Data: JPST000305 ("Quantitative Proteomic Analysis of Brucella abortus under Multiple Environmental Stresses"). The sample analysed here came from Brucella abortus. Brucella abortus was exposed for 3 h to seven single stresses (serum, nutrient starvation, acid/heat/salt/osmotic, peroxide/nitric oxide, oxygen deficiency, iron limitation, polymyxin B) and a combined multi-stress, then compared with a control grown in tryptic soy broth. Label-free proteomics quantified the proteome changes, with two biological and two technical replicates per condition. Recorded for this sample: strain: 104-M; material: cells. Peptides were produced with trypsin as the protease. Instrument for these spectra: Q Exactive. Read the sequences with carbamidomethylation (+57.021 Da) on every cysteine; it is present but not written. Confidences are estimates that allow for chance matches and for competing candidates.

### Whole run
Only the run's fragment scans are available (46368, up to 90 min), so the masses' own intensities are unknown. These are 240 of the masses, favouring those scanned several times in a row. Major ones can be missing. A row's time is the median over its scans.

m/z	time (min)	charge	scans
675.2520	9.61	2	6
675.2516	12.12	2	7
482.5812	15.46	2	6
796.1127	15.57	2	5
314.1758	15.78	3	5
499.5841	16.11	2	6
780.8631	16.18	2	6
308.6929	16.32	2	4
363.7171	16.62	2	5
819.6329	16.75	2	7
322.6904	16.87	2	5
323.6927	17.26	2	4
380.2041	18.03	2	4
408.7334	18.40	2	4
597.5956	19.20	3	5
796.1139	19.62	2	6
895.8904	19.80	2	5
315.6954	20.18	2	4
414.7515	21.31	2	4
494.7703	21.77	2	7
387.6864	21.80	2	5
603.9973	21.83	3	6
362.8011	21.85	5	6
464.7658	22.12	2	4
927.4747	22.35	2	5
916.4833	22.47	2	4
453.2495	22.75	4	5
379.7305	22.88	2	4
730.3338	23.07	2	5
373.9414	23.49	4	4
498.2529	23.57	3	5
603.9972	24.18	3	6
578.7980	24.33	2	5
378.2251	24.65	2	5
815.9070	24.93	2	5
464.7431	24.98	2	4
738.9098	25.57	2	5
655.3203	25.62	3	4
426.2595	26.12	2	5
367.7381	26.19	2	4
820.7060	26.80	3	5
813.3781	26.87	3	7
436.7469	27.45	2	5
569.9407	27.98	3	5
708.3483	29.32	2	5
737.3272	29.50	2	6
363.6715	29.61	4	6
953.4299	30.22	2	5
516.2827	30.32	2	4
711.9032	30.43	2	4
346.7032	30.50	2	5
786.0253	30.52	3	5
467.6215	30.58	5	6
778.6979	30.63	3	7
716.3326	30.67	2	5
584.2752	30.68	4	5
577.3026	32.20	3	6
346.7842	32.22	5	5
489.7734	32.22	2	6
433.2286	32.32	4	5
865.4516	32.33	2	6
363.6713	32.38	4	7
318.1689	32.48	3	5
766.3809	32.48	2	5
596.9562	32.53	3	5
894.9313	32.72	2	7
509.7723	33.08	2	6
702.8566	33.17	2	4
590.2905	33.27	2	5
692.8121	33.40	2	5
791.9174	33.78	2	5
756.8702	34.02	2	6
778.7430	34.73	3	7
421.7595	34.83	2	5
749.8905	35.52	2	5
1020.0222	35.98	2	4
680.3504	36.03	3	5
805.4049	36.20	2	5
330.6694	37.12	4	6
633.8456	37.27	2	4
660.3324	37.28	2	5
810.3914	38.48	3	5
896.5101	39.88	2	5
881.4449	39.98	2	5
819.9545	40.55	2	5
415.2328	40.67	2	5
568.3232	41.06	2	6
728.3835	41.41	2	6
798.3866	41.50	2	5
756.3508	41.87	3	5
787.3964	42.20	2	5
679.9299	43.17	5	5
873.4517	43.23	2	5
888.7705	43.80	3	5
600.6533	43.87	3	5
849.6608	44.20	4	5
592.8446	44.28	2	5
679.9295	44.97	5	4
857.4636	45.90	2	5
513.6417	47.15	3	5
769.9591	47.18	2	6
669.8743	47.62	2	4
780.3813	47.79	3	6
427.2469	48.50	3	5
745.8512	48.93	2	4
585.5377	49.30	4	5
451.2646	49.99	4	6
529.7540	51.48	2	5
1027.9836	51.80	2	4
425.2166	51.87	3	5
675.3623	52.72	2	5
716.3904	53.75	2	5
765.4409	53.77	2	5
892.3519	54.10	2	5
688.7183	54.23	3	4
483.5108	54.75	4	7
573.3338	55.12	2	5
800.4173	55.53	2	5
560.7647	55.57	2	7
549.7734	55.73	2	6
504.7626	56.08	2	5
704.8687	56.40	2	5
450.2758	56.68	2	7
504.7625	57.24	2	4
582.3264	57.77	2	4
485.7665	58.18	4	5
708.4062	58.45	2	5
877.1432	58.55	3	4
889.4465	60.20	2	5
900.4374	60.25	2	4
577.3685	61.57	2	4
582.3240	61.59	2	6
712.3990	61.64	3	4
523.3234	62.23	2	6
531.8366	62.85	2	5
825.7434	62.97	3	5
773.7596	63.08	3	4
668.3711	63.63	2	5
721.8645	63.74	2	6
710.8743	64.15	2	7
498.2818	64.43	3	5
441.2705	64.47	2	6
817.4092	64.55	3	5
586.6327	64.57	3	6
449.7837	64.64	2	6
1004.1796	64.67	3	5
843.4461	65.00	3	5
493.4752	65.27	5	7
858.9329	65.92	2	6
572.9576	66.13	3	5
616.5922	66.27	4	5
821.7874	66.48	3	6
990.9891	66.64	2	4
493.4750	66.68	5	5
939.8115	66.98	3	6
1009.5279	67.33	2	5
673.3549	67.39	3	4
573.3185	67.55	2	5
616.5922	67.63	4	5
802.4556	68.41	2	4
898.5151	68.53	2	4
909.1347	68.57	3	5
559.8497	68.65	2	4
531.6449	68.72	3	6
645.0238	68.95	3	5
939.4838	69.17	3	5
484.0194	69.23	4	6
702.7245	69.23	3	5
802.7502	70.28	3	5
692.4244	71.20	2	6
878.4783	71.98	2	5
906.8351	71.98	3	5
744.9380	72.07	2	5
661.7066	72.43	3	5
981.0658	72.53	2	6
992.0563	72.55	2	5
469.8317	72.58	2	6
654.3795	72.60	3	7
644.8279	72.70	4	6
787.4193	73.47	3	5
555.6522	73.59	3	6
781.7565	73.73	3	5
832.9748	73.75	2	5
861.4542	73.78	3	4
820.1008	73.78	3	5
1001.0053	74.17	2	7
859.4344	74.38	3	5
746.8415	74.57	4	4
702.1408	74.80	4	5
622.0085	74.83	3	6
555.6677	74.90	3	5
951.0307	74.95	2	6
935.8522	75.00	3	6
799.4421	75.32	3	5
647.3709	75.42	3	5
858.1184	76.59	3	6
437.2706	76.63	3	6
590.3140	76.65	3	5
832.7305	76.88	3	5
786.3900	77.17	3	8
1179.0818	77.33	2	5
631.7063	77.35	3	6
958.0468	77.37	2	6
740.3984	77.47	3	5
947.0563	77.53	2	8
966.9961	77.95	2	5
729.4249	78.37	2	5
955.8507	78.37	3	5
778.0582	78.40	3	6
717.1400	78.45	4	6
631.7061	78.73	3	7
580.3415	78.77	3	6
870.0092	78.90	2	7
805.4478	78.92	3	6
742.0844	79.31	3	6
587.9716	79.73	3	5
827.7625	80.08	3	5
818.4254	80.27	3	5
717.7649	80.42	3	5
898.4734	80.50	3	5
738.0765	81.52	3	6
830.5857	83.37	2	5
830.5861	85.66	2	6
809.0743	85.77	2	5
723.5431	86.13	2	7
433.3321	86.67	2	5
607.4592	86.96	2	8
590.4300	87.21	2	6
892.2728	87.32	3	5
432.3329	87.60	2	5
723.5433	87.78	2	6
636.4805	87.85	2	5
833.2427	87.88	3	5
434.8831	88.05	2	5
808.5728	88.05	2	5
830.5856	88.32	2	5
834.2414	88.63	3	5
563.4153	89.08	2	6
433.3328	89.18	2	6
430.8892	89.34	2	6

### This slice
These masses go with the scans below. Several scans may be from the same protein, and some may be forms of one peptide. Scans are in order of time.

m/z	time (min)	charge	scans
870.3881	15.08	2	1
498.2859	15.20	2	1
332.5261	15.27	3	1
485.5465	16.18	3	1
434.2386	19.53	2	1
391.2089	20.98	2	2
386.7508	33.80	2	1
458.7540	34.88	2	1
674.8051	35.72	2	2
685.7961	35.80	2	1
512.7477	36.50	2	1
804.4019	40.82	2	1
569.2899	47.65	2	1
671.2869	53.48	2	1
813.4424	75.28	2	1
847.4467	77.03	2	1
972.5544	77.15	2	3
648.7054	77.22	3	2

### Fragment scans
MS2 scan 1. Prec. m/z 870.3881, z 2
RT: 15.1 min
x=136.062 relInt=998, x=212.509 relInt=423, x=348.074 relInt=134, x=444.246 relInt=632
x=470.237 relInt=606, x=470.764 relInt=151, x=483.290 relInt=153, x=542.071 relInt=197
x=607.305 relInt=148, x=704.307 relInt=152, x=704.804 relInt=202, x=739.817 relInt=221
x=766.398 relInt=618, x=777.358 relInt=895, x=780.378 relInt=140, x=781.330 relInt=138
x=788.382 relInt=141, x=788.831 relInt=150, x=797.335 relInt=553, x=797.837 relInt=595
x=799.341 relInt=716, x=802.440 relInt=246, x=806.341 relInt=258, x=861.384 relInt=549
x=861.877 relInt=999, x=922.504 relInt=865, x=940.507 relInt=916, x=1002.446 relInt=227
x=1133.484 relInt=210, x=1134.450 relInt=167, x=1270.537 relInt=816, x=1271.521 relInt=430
Rank 1: EREESIEEMHHADK
Assignment confidence: good
Alternatives: none in contention
Protein: Bacterioferritin (bfr, F8WJU0)
Assignments: 861.877 = precursor-17^2+; 1270.537 = b_10; 470.237 = y_4; 797.837 = b_13^2+ isotope; 797.335 = b_13^2+; 861.384 = precursor-18^2+; 1002.446 = b_8; 739.817 = b_12^2+; 1133.484 = b_9; 704.804 = b_11^2+ isotope; 704.307 = b_11^2+; 788.831 = b_13-17^2+; 607.305 = y_5

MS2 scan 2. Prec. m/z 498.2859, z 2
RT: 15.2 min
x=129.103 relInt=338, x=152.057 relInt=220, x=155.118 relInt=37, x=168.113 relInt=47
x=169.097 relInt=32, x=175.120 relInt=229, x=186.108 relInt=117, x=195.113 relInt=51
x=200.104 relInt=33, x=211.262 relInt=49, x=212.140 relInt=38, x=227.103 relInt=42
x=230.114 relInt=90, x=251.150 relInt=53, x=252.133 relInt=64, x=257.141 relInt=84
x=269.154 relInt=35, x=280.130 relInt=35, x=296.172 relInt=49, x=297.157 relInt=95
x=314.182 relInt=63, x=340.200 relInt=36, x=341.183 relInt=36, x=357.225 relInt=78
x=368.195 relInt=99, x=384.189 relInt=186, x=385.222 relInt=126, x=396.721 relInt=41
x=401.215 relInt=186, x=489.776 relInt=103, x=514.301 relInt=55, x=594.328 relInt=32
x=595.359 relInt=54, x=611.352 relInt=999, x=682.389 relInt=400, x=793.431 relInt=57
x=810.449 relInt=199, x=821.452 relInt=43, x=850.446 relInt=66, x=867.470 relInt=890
Rank 1: KGQAPLPER
Assignment confidence: firm
Alternatives: none in contention
Protein: Carbamoyl phosphate synthase small chain (carA, Q57C28)
Assignments: 611.352 = y_5; 867.470 = y_8; 682.389 = y_6; 175.120 = y_1; 810.449 = y_7; 384.189 = y_3-17; 401.215 = y_3; 385.222 = b_4; 489.776 = precursor-17^2+; 368.195 = b_4-17; 297.157 = b_3-17; 357.225 = a_4; 850.446 = y_8-17; 314.182 = b_3; 514.301 = y_4; 595.359 = b_6; 296.172 = b_3-18; 168.113 = b_2-18; 821.452 = b_8; 227.103 = int PE; 396.721 = y_7-18^2+; 200.104 = int QA; 169.097 = b_2-17; 594.328 = y_5-17

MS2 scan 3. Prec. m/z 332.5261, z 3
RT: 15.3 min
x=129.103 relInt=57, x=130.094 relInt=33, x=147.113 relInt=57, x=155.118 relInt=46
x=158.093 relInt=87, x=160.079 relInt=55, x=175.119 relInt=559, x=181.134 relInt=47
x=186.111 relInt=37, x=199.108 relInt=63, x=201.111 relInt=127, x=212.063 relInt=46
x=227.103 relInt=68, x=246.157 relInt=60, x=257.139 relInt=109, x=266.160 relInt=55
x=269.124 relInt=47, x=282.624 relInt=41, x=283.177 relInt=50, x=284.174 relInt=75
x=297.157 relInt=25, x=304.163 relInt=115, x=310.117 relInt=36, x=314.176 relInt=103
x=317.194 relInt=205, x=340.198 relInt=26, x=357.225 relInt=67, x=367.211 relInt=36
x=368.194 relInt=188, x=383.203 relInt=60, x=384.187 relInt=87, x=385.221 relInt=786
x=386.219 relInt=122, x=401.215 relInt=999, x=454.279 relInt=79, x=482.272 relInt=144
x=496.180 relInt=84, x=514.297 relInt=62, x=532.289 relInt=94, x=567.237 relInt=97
The same neutral mass as scan 2, at another charge and at about the same time. Shared peaks include that scan's b_4, y_1, y_3 and y_4.
Rank 1: KGQAPLPER
Assignment confidence: firm
Alternatives: none in contention
Protein: Carbamoyl phosphate synthase small chain (carA, Q57C28)
Assignments: 401.215 = y_3; 385.221 = b_4; 175.119 = y_1; 368.194 = b_4-17; 482.272 = b_5; 201.111 = y_3^2+; 304.163 = y_2; 158.093 = y_1-17; 384.187 = y_3-17; 454.279 = a_5; 227.103 = int PE; 357.225 = a_4; 199.108 = int PE-28; 514.297 = y_4; 383.203 = y_3-18; 367.211 = b_4-18; 297.157 = b_3-17

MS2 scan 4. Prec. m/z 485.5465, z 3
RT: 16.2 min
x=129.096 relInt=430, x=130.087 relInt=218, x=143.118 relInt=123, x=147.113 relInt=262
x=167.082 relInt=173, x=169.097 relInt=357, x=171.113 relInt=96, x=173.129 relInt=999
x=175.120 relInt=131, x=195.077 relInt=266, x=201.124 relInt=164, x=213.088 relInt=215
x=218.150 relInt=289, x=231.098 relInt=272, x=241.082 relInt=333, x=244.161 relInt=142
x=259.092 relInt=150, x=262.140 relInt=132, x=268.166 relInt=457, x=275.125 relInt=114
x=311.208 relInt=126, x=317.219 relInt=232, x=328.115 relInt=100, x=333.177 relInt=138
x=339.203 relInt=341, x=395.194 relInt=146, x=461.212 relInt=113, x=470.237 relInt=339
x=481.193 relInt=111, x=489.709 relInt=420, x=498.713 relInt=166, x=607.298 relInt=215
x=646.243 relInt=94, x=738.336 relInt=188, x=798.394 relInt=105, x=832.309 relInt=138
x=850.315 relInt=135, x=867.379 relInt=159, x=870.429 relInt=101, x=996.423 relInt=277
Rank 1: EESIEEMHHADK
Assignment confidence: firm
Alternatives: none in contention
Protein: Bacterioferritin (bfr, F8WJU0)
Assignments: 489.709 = y_8-18^2+; 470.237 = y_4; 241.082 = b_2-18; 996.423 = y_8; 231.098 = a_2; 147.113 = y_1; 130.087 = y_1-17; 607.298 = y_5; 738.336 = y_6; 498.713 = y_8^2+; 867.379 = y_7; 259.092 = b_2; 333.177 = y_3; 262.140 = y_2; 328.115 = b_3-18

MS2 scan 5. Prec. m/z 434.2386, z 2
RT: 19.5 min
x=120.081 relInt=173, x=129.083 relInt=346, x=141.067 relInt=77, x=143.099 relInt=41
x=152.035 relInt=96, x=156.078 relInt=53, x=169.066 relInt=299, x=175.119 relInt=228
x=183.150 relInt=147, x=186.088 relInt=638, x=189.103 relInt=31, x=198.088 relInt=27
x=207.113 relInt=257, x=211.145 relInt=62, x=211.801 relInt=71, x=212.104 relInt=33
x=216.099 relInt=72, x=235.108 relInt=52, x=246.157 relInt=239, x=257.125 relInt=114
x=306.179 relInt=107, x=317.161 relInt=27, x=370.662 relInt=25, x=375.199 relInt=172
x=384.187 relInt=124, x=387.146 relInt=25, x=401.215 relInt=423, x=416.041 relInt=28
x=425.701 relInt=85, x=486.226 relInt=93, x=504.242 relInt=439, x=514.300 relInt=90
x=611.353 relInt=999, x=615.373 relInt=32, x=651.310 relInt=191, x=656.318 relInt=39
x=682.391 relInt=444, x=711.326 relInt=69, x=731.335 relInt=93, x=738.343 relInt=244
Compared with scan 3, the neutral mass is about 128.09 Da lighter. Recurring here: that scan's y_1, y_3 and y_4. Moved by the same mass: that scan's b_4 to 257.125 (b_3 here).
Rank 1: GQAPLPER
Assignment confidence: firm
Alternatives: none in contention
Protein: Carbamoyl phosphate synthase small chain (carA, Q57C28)
Assignments: 611.353 = y_5; 186.088 = b_2; 682.391 = y_6; 401.215 = y_3; 175.119 = y_1; 183.150 = int PL-28; 384.187 = y_3-17; 257.125 = b_3; 306.179 = y_5^2+; 514.300 = y_4; 211.145 = int PL

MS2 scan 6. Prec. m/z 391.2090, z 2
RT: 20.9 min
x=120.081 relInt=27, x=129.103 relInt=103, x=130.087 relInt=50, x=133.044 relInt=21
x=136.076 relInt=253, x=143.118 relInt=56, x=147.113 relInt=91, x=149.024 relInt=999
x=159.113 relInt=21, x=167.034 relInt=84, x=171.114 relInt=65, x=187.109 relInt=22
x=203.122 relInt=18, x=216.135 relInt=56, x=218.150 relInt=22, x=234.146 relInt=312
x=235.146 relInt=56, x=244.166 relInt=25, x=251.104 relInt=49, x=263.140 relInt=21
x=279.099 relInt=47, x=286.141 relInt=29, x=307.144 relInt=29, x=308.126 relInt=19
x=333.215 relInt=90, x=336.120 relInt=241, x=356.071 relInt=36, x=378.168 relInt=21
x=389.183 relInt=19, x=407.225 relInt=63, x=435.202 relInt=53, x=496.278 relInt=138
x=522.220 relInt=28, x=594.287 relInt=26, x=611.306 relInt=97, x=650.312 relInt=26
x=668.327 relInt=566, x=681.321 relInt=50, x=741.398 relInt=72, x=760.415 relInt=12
Rank 1: LGDYVSK
Assignment confidence: firm
Alternatives: none in contention
Protein: Bacterioferritin (bfr, F8WJU0)
Assignments: 668.327 = y_6; 234.146 = y_2; 136.076 = immonium Y; 336.120 = int GDY; 496.278 = y_4; 129.103 = y_1-18; 611.306 = y_5; 147.113 = y_1; 333.215 = y_3; 171.114 = b_2; 216.135 = y_2-18; 235.146 = int YV-28; 143.118 = a_2; 130.087 = y_1-17; 251.104 = int DY-28; 279.099 = int DY; 286.141 = b_3; 650.312 = y_6-18; 187.109 = int VS; 263.140 = int YV; 159.113 = int VS-28; 378.168 = int DYV

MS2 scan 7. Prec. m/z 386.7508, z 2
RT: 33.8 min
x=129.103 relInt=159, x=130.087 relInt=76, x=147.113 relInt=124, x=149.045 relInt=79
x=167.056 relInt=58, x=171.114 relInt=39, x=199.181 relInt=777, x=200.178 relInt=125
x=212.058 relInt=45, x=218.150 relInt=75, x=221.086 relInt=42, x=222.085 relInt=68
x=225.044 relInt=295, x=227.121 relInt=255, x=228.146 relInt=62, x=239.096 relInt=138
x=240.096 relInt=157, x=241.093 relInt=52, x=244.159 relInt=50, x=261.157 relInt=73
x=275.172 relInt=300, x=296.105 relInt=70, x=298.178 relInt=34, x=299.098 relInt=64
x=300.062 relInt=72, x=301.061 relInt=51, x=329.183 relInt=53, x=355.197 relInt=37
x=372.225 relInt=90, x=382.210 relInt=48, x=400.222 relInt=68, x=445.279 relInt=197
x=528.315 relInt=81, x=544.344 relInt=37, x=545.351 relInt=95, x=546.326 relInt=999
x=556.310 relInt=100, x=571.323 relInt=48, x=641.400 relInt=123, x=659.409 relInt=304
Rank 1: LLTGLGAK
Assignment confidence: firm
Alternatives: none in contention
Protein: Carbamoyl phosphate synthase small chain (carA, Q57C28)
Assignments: 546.326 = y_6; 199.181 = a_2; 659.409 = y_7; 275.172 = y_3; 445.279 = y_5; 129.103 = y_1-18; 147.113 = y_1; 641.400 = y_7-18; 528.315 = y_6-18; 130.087 = y_1-17; 218.150 = y_2; 329.183 = int TGLG; 171.114 = int GL

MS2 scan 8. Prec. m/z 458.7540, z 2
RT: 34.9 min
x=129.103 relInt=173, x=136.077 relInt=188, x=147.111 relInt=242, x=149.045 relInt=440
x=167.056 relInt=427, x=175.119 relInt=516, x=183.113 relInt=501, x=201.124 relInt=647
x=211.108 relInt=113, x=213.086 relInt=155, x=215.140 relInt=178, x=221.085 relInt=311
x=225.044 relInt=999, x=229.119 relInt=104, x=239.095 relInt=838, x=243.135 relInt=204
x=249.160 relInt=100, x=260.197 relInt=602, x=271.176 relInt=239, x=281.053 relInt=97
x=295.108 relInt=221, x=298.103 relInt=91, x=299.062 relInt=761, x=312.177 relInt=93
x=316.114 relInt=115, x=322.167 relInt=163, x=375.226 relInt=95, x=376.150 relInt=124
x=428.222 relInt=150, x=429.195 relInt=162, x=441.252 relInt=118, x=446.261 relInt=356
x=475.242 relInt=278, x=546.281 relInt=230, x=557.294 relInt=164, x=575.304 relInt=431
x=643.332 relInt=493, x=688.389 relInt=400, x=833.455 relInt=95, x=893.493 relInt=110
Rank 1: EVLEADLK
Assignment confidence: firm
Alternatives: none in contention
Protein: Bacterioferritin (bfr, F8WJU0)
Assignments: 201.124 = a_2; 260.197 = y_2; 575.304 = y_5; 688.389 = y_6; 446.261 = y_4; 147.111 = y_1; 129.103 = y_1-18; 557.294 = y_5-18; 429.195 = int LEAD; 316.114 = int EAD; 211.108 = b_2-18; 229.119 = b_2; 375.226 = y_3; 298.103 = int EAD-18

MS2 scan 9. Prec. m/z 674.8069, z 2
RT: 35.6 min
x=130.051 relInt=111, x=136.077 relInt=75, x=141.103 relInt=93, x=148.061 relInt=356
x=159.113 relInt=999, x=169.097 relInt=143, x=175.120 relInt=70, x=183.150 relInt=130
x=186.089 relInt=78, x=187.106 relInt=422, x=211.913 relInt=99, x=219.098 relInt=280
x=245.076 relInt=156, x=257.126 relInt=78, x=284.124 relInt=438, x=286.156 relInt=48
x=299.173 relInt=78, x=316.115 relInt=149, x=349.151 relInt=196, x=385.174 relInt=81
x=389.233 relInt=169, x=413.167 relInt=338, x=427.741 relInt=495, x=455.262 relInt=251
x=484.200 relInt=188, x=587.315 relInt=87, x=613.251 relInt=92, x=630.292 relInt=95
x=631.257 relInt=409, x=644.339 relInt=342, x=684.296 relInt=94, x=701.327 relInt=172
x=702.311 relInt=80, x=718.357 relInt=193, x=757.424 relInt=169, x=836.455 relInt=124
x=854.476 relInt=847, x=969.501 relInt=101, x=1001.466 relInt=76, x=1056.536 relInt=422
Rank 1: YGQLNAAPADEAE
Assignment confidence: good
Alternatives: none in contention
Protein: Bacterioferritin (bfr, F8WJU0)
Assignments: 284.124 = int PAD; 631.257 = y_6; 148.061 = y_1; 413.167 = int PADE; 219.098 = y_2; 349.151 = b_3; 718.357 = b_7; 701.327 = b_7-17; 316.115 = int ADE; 130.051 = y_1-18; 630.292 = b_6-17; 613.251 = y_6-18; 299.173 = int GQL; 257.126 = int NAA; 1001.466 = b_10; 136.077 = immonium Y

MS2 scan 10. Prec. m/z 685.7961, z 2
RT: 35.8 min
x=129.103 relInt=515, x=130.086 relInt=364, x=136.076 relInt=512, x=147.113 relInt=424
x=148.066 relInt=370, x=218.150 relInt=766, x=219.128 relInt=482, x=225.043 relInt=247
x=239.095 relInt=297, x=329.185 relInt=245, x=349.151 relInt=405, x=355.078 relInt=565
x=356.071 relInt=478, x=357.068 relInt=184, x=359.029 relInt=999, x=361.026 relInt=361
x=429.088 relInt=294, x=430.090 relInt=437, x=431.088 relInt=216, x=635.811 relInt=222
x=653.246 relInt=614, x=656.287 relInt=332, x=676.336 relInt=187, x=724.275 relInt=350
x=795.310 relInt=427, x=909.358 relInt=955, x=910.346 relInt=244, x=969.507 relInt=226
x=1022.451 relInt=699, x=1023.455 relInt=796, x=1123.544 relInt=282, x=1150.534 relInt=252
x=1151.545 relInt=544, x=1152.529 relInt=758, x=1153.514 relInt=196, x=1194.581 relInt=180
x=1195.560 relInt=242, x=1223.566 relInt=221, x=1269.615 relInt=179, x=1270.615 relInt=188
Relative to scan 9, this peptide measures about 21.98 Da heavier. The peaks in common include that scan's b_3. Shifted by that mass: that scan's b_10 to 1023.455, y_6 to 653.246.
Rank 1: YGQLNAAPADEAE with a sodium ion in place of a proton (+21.982 Da); the site is not settled
Assignment confidence: good
Alternatives: none in contention
Protein: Bacterioferritin (bfr, F8WJU0)
Assignments: 909.358 = y_9; 1023.455 = b_10; 1022.451 = y_10; 653.246 = y_6; 136.076 = immonium Y; 795.310 = y_8; 349.151 = b_3; 724.275 = y_7

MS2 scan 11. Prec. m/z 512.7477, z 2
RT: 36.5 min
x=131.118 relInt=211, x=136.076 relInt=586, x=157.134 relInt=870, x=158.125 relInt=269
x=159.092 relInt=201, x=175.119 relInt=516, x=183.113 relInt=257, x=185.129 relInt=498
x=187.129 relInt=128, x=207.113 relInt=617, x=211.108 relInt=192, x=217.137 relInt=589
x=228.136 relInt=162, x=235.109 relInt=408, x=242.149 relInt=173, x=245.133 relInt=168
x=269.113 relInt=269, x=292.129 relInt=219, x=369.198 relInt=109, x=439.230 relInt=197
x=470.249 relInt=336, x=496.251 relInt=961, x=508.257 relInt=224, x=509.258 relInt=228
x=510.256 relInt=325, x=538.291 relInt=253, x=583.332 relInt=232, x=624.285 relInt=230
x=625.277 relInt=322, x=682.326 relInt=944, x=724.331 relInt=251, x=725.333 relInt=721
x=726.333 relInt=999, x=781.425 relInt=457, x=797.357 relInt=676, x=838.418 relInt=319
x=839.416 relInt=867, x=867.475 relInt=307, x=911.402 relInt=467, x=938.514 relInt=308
Rank 1: LNDWGYTR
Assignment confidence: firm
Alternatives: none in contention
Protein: Bacterioferritin (bfr, F8WJU0)
Assignments: 496.251 = y_4; 682.326 = y_5; 797.357 = y_6; 136.076 = immonium Y; 175.119 = y_1; 911.402 = y_7; 159.092 = immonium W; 439.230 = y_3; 211.108 = b_2-17; 228.136 = b_2

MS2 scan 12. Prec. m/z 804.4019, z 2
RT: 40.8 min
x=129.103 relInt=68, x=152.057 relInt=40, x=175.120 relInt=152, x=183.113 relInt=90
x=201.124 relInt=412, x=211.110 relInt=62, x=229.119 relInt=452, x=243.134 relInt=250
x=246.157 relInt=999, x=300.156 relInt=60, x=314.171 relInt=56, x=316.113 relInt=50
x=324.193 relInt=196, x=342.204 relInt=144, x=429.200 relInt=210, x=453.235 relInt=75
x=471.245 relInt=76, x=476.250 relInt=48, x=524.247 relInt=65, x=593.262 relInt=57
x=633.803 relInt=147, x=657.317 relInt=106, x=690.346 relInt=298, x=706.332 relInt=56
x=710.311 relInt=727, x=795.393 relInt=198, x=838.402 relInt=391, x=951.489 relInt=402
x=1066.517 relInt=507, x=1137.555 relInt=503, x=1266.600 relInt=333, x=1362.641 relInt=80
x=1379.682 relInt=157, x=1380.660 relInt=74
Relative to scan 8, the neutral mass is about 691.30 Da heavier. Shared peaks include scan 8's b_2. Shifted by that mass: scan 8's y_1 to 838.402 (y_7 here), y_2 to 951.489 (y_8 here), y_3 to 1066.517 (y_9 here), y_4 to 1137.555 (y_10 here), y_5 to 1266.600 (y_11 here).
Rank 1: EVLEADLKGEYDAR
Assignment confidence: firm
Alternatives: none in contention
Protein: Bacterioferritin (bfr, F8WJU0)
Assignments: 246.157 = y_2; 710.311 = y_6; 1066.517 = y_9; 1137.555 = y_10; 229.119 = b_2; 201.124 = a_2; 951.489 = y_8; 838.402 = y_7; 1266.600 = y_11; 690.346 = y_12^2+; 243.134 = int LE; 429.200 = int LEAD; 795.393 = precursor-18^2+; 324.193 = b_3-18; 1379.682 = y_12; 175.120 = y_1; 633.803 = y_11^2+; 342.204 = b_3; 657.317 = b_6; 1362.641 = b_12; 471.245 = b_4; 453.235 = b_4-18; 524.247 = y_4; 211.110 = b_2-18; 300.156 = int ADL; 314.171 = int LEA; 316.113 = int EAD; 476.250 = y_8^2+

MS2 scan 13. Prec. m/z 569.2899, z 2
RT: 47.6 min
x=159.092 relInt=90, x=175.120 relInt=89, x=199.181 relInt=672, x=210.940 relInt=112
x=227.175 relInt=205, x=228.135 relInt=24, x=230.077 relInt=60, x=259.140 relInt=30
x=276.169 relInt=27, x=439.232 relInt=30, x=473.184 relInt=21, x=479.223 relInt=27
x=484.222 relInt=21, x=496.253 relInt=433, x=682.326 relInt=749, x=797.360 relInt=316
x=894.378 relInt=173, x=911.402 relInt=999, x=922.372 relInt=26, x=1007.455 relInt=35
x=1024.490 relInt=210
Relative to scan 11, this peptide measures about 113.08 Da heavier. The peaks in common include scan 11's y_1, y_3, y_4, y_5, y_6 and y_7.
Rank 1: LLNDWGYTR
Assignment confidence: firm
Alternatives: none in contention
Protein: Bacterioferritin (bfr, F8WJU0)
Assignments: 911.402 = y_7; 682.326 = y_5; 199.181 = a_2; 496.253 = y_4; 797.360 = y_6; 1024.490 = y_8; 227.175 = b_2; 894.378 = y_7-17; 159.092 = immonium W; 175.120 = y_1; 230.077 = int ND; 1007.455 = y_8-17; 259.140 = y_2-17; 439.232 = y_3; 479.223 = y_4-17; 276.169 = y_2; 228.135 = int LN

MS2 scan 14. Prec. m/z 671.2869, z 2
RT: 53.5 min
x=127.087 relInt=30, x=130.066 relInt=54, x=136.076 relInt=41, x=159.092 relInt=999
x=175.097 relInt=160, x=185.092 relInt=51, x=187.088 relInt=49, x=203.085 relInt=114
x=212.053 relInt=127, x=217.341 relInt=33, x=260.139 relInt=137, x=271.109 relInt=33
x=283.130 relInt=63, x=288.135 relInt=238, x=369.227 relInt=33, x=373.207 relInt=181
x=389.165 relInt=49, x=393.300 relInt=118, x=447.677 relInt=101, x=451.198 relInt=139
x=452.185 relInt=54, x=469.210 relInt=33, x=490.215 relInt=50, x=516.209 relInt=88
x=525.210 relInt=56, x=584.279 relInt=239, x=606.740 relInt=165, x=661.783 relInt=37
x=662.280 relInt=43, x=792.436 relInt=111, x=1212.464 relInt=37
Rank 1: no peptide assigned

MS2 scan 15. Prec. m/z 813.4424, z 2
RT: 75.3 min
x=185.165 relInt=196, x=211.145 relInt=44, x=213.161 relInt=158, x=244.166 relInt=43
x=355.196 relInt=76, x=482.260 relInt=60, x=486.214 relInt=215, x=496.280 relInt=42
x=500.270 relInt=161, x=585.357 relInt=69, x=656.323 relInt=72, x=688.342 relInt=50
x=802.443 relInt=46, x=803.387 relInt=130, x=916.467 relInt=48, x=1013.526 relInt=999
Rank 1: LVETGIPLFGICLGH
Assignment confidence: firm
Alternatives: none in contention
Protein: Carbamoyl phosphate synthase small chain (carA, Q57C28)
Assignments: 1013.526 = y_9; 486.214 = y_4; 185.165 = a_2; 500.270 = b_5; 213.161 = b_2; 803.387 = y_7; 656.323 = y_6; 482.260 = b_5-18; 916.467 = y_8; 211.145 = int IP

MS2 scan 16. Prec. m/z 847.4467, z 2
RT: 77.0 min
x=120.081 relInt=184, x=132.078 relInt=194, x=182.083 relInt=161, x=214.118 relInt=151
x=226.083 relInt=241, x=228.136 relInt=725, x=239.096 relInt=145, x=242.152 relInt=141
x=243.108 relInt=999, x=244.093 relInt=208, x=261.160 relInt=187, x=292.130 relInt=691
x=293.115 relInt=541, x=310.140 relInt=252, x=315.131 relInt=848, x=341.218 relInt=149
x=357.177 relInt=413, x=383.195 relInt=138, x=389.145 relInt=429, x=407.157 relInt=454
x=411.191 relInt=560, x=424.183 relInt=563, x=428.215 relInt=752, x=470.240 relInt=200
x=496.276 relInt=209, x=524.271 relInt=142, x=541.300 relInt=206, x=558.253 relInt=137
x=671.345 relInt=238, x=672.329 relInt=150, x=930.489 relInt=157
Rank 1: LNEALFLELGAVNQY
Assignment confidence: firm
Alternatives: none in contention
Protein: Bacterioferritin (bfr, F8WJU0)
Assignments: 243.108 = int NQ; 315.131 = int NEA; 428.215 = b_4; 228.136 = b_2; 292.130 = y_2-18; 424.183 = y_3; 411.191 = b_4-17; 293.115 = y_2-17; 407.157 = y_3-17; 357.177 = b_3; 310.140 = y_2; 226.083 = int NE-18; 671.345 = b_6-17; 244.093 = int NE; 541.300 = b_5; 261.160 = int LF; 120.081 = immonium F; 182.083 = y_1; 930.489 = b_8; 214.118 = int VN; 341.218 = int LGAV; 524.271 = b_5-17; 242.152 = int LGA

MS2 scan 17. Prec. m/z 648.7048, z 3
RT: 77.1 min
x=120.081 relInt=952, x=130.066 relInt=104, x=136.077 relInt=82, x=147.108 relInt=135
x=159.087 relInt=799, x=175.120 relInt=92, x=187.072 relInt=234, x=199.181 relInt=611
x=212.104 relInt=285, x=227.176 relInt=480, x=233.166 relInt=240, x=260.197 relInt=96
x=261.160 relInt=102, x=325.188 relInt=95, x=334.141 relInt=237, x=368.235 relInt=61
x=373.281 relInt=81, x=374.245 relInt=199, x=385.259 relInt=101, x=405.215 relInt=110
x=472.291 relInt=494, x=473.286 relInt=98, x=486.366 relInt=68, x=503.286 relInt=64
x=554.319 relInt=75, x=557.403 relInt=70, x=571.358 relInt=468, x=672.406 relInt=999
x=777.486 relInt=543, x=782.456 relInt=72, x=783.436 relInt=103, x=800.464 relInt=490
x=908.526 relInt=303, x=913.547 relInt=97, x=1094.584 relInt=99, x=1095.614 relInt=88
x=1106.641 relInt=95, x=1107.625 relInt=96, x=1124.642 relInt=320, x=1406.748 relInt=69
Rank 1: IIFLEGFPNLQTVSPLR
Assignment confidence: firm
Alternatives: none in contention
Protein: Bacterioferritin (bfr, F8WJU0)
Assignments: 672.406 = y_6; 120.081 = immonium F; 199.181 = a_2; 472.291 = y_4; 800.464 = y_7; 227.176 = b_2; 571.358 = y_5; 1124.642 = y_10; 212.104 = int PN; 233.166 = int IF-28; 334.141 = int EGF; 187.072 = int EG; 374.245 = b_3; 783.436 = y_7-17; 261.160 = int IF; 385.259 = y_3; 913.547 = y_8; 1107.625 = y_10-17; 325.188 = int PNL; 1106.641 = y_10-18; 175.120 = y_1; 782.456 = y_7-18; 503.286 = int IFLE; 368.235 = y_3-17

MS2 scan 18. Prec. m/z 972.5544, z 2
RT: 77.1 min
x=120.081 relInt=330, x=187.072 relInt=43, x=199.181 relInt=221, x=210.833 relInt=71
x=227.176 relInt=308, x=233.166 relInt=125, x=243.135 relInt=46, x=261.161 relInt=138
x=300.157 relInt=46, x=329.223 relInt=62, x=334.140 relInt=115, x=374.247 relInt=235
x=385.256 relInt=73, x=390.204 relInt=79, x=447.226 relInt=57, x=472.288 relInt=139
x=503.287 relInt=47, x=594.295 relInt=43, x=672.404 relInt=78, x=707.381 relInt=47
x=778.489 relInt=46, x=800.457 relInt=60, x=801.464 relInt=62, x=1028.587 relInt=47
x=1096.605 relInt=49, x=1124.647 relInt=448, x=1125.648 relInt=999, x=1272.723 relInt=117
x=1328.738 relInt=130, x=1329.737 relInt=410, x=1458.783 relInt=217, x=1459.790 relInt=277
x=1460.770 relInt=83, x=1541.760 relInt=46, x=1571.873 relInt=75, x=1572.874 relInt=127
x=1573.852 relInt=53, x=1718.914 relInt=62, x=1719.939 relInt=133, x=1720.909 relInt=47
The same neutral mass as scan 17, in a different charge state and at about the same time. The peaks in common include that scan's b_2, b_3, y_3, y_4, y_6, y_7 and y_10.
Rank 1: IIFLEGFPNLQTVSPLR
Assignment confidence: firm
Alternatives: none in contention
Protein: Bacterioferritin (bfr, F8WJU0)
Assignments: 1124.647 = y_10; 120.081 = immonium F; 227.176 = b_2; 374.247 = b_3; 199.181 = a_2; 472.288 = y_4; 1328.738 = y_12; 1272.723 = b_11; 334.140 = int EGF; 390.204 = int FLE; 672.404 = y_6; 385.256 = y_3; 800.457 = y_7; 447.226 = int FLEG; 503.287 = int IFLE; 300.157 = int LEG

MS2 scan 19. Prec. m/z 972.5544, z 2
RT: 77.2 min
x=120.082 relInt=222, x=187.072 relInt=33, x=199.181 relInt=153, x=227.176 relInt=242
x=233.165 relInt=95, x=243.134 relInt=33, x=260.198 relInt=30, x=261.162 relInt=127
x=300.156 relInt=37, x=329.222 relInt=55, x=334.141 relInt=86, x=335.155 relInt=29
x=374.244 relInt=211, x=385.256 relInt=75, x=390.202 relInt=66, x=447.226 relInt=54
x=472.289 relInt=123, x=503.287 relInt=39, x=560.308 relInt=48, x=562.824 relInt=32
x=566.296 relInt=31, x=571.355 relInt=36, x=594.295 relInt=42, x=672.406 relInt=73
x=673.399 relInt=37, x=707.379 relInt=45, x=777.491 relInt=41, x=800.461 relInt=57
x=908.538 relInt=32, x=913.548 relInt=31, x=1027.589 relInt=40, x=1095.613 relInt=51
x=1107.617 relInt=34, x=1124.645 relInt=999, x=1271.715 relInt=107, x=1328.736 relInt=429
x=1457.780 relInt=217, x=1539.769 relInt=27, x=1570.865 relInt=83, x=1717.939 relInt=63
The same precursor as scan 18 and at about the same time. Recurring here: that scan's b_2, b_3, y_3, y_4, y_6, y_7, y_10 and y_12.
Rank 1: IIFLEGFPNLQTVSPLR
Assignment confidence: firm
Alternatives: none in contention
Protein: Bacterioferritin (bfr, F8WJU0)
Assignments: 1124.645 = y_10; 1328.736 = y_12; 227.176 = b_2; 120.082 = immonium F; 1457.780 = y_13; 374.244 = b_3; 199.181 = a_2; 261.162 = int IF; 472.289 = y_4; 1271.715 = y_11; 233.165 = int IF-28; 334.141 = int EGF; 1570.865 = y_14; 385.256 = y_3; 672.406 = y_6; 390.202 = int FLE; 1717.939 = y_15; 800.461 = y_7; 447.226 = int FLEG; 1027.589 = y_9; 503.287 = int IFLE; 300.156 = int LEG; 673.399 = b_6; 571.355 = y_5; 1107.617 = y_10-17; 187.072 = int EG; 243.134 = int LE; 562.824 = y_10^2+; 913.548 = y_8

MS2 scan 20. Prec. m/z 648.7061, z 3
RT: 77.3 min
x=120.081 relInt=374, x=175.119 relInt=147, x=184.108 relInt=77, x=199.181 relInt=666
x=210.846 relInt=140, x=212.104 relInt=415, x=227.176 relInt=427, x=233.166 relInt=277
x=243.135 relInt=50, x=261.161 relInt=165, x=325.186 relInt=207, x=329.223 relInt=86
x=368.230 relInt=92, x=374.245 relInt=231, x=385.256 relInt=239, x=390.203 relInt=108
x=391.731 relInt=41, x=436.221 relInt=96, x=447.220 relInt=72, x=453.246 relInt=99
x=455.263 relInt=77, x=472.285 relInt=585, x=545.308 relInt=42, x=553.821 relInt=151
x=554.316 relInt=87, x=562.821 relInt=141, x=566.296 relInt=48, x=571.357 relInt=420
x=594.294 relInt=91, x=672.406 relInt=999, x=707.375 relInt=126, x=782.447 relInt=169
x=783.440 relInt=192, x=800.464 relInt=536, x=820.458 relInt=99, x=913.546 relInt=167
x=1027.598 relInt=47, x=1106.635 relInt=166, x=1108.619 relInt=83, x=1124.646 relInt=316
The same neutral mass as scan 18, in a different charge state and at about the same time. The peaks in common include that scan's b_2, b_3, y_3, y_4, y_6, y_7 and y_10.
Rank 1: IIFLEGFPNLQTVSPLR
Assignment confidence: firm
Alternatives: none in contention
Protein: Bacterioferritin (bfr, F8WJU0)
Assignments: 672.406 = y_6; 199.181 = a_2; 472.285 = y_4; 800.464 = y_7; 227.176 = b_2; 571.357 = y_5; 212.104 = int PN; 120.081 = immonium F; 1124.646 = y_10; 233.166 = int IF-28; 385.256 = y_3; 374.245 = b_3; 325.186 = int PNL; 783.440 = y_7-17; 782.447 = y_7-18; 913.546 = y_8; 1106.635 = y_10-18; 261.161 = int IF; 553.821 = y_10-18^2+; 175.119 = y_1; 562.821 = y_10^2+; 390.203 = int FLE; 453.246 = int PNLQ; 820.458 = b_7; 368.230 = y_3-17; 554.316 = y_10-17^2+; 455.263 = y_4-17; 184.108 = int PN-28; 243.135 = int LE; 1027.598 = y_9; 391.731 = y_7-18^2+

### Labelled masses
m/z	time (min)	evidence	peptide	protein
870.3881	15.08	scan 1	EREESIEEMHHADK	bfr
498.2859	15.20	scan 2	KGQAPLPER	carA
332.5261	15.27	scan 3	KGQAPLPER	carA
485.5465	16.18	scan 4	EESIEEMHHADK	bfr
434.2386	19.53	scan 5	GQAPLPER	carA
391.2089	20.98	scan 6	LGDYVSK	bfr
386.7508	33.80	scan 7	LLTGLGAK	carA
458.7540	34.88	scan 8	EVLEADLK	bfr
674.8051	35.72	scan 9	YGQLNAAPADEAE	bfr
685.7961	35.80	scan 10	YGQLNAAPADEAE and a sodium ion in place of a proton (+21.982 Da), position not fixed by the fragments	bfr
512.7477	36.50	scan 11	LNDWGYTR	bfr
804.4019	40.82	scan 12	EVLEADLKGEYDAR	bfr
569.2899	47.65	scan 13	LLNDWGYTR	bfr
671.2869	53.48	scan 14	unlabelled	-
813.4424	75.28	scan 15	LVETGIPLFGICLGH	carA
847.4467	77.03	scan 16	LNEALFLELGAVNQY	bfr
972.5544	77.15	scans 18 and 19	IIFLEGFPNLQTVSPLR	bfr
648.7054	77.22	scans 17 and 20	IIFLEGFPNLQTVSPLR	bfr

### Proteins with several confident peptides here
- Scans 1, 4, 6, 8, 9, 10, 11, 12, 13, 16, 17, 18, 19 and 20: 10 peptides of Bacterioferritin (bfr, F8WJU0). These scans cover residues 11-25, 31-39, 44-57, 62-78, 85-98, 111-117 and 149-161 of its 161 residues.
- Scans 2, 3, 5, 7 and 15: 4 peptides of Carbamoyl phosphate synthase small chain (carA, Q57C28). These scans cover residues 224-231, 275-289 and 395-403 of its 407 residues.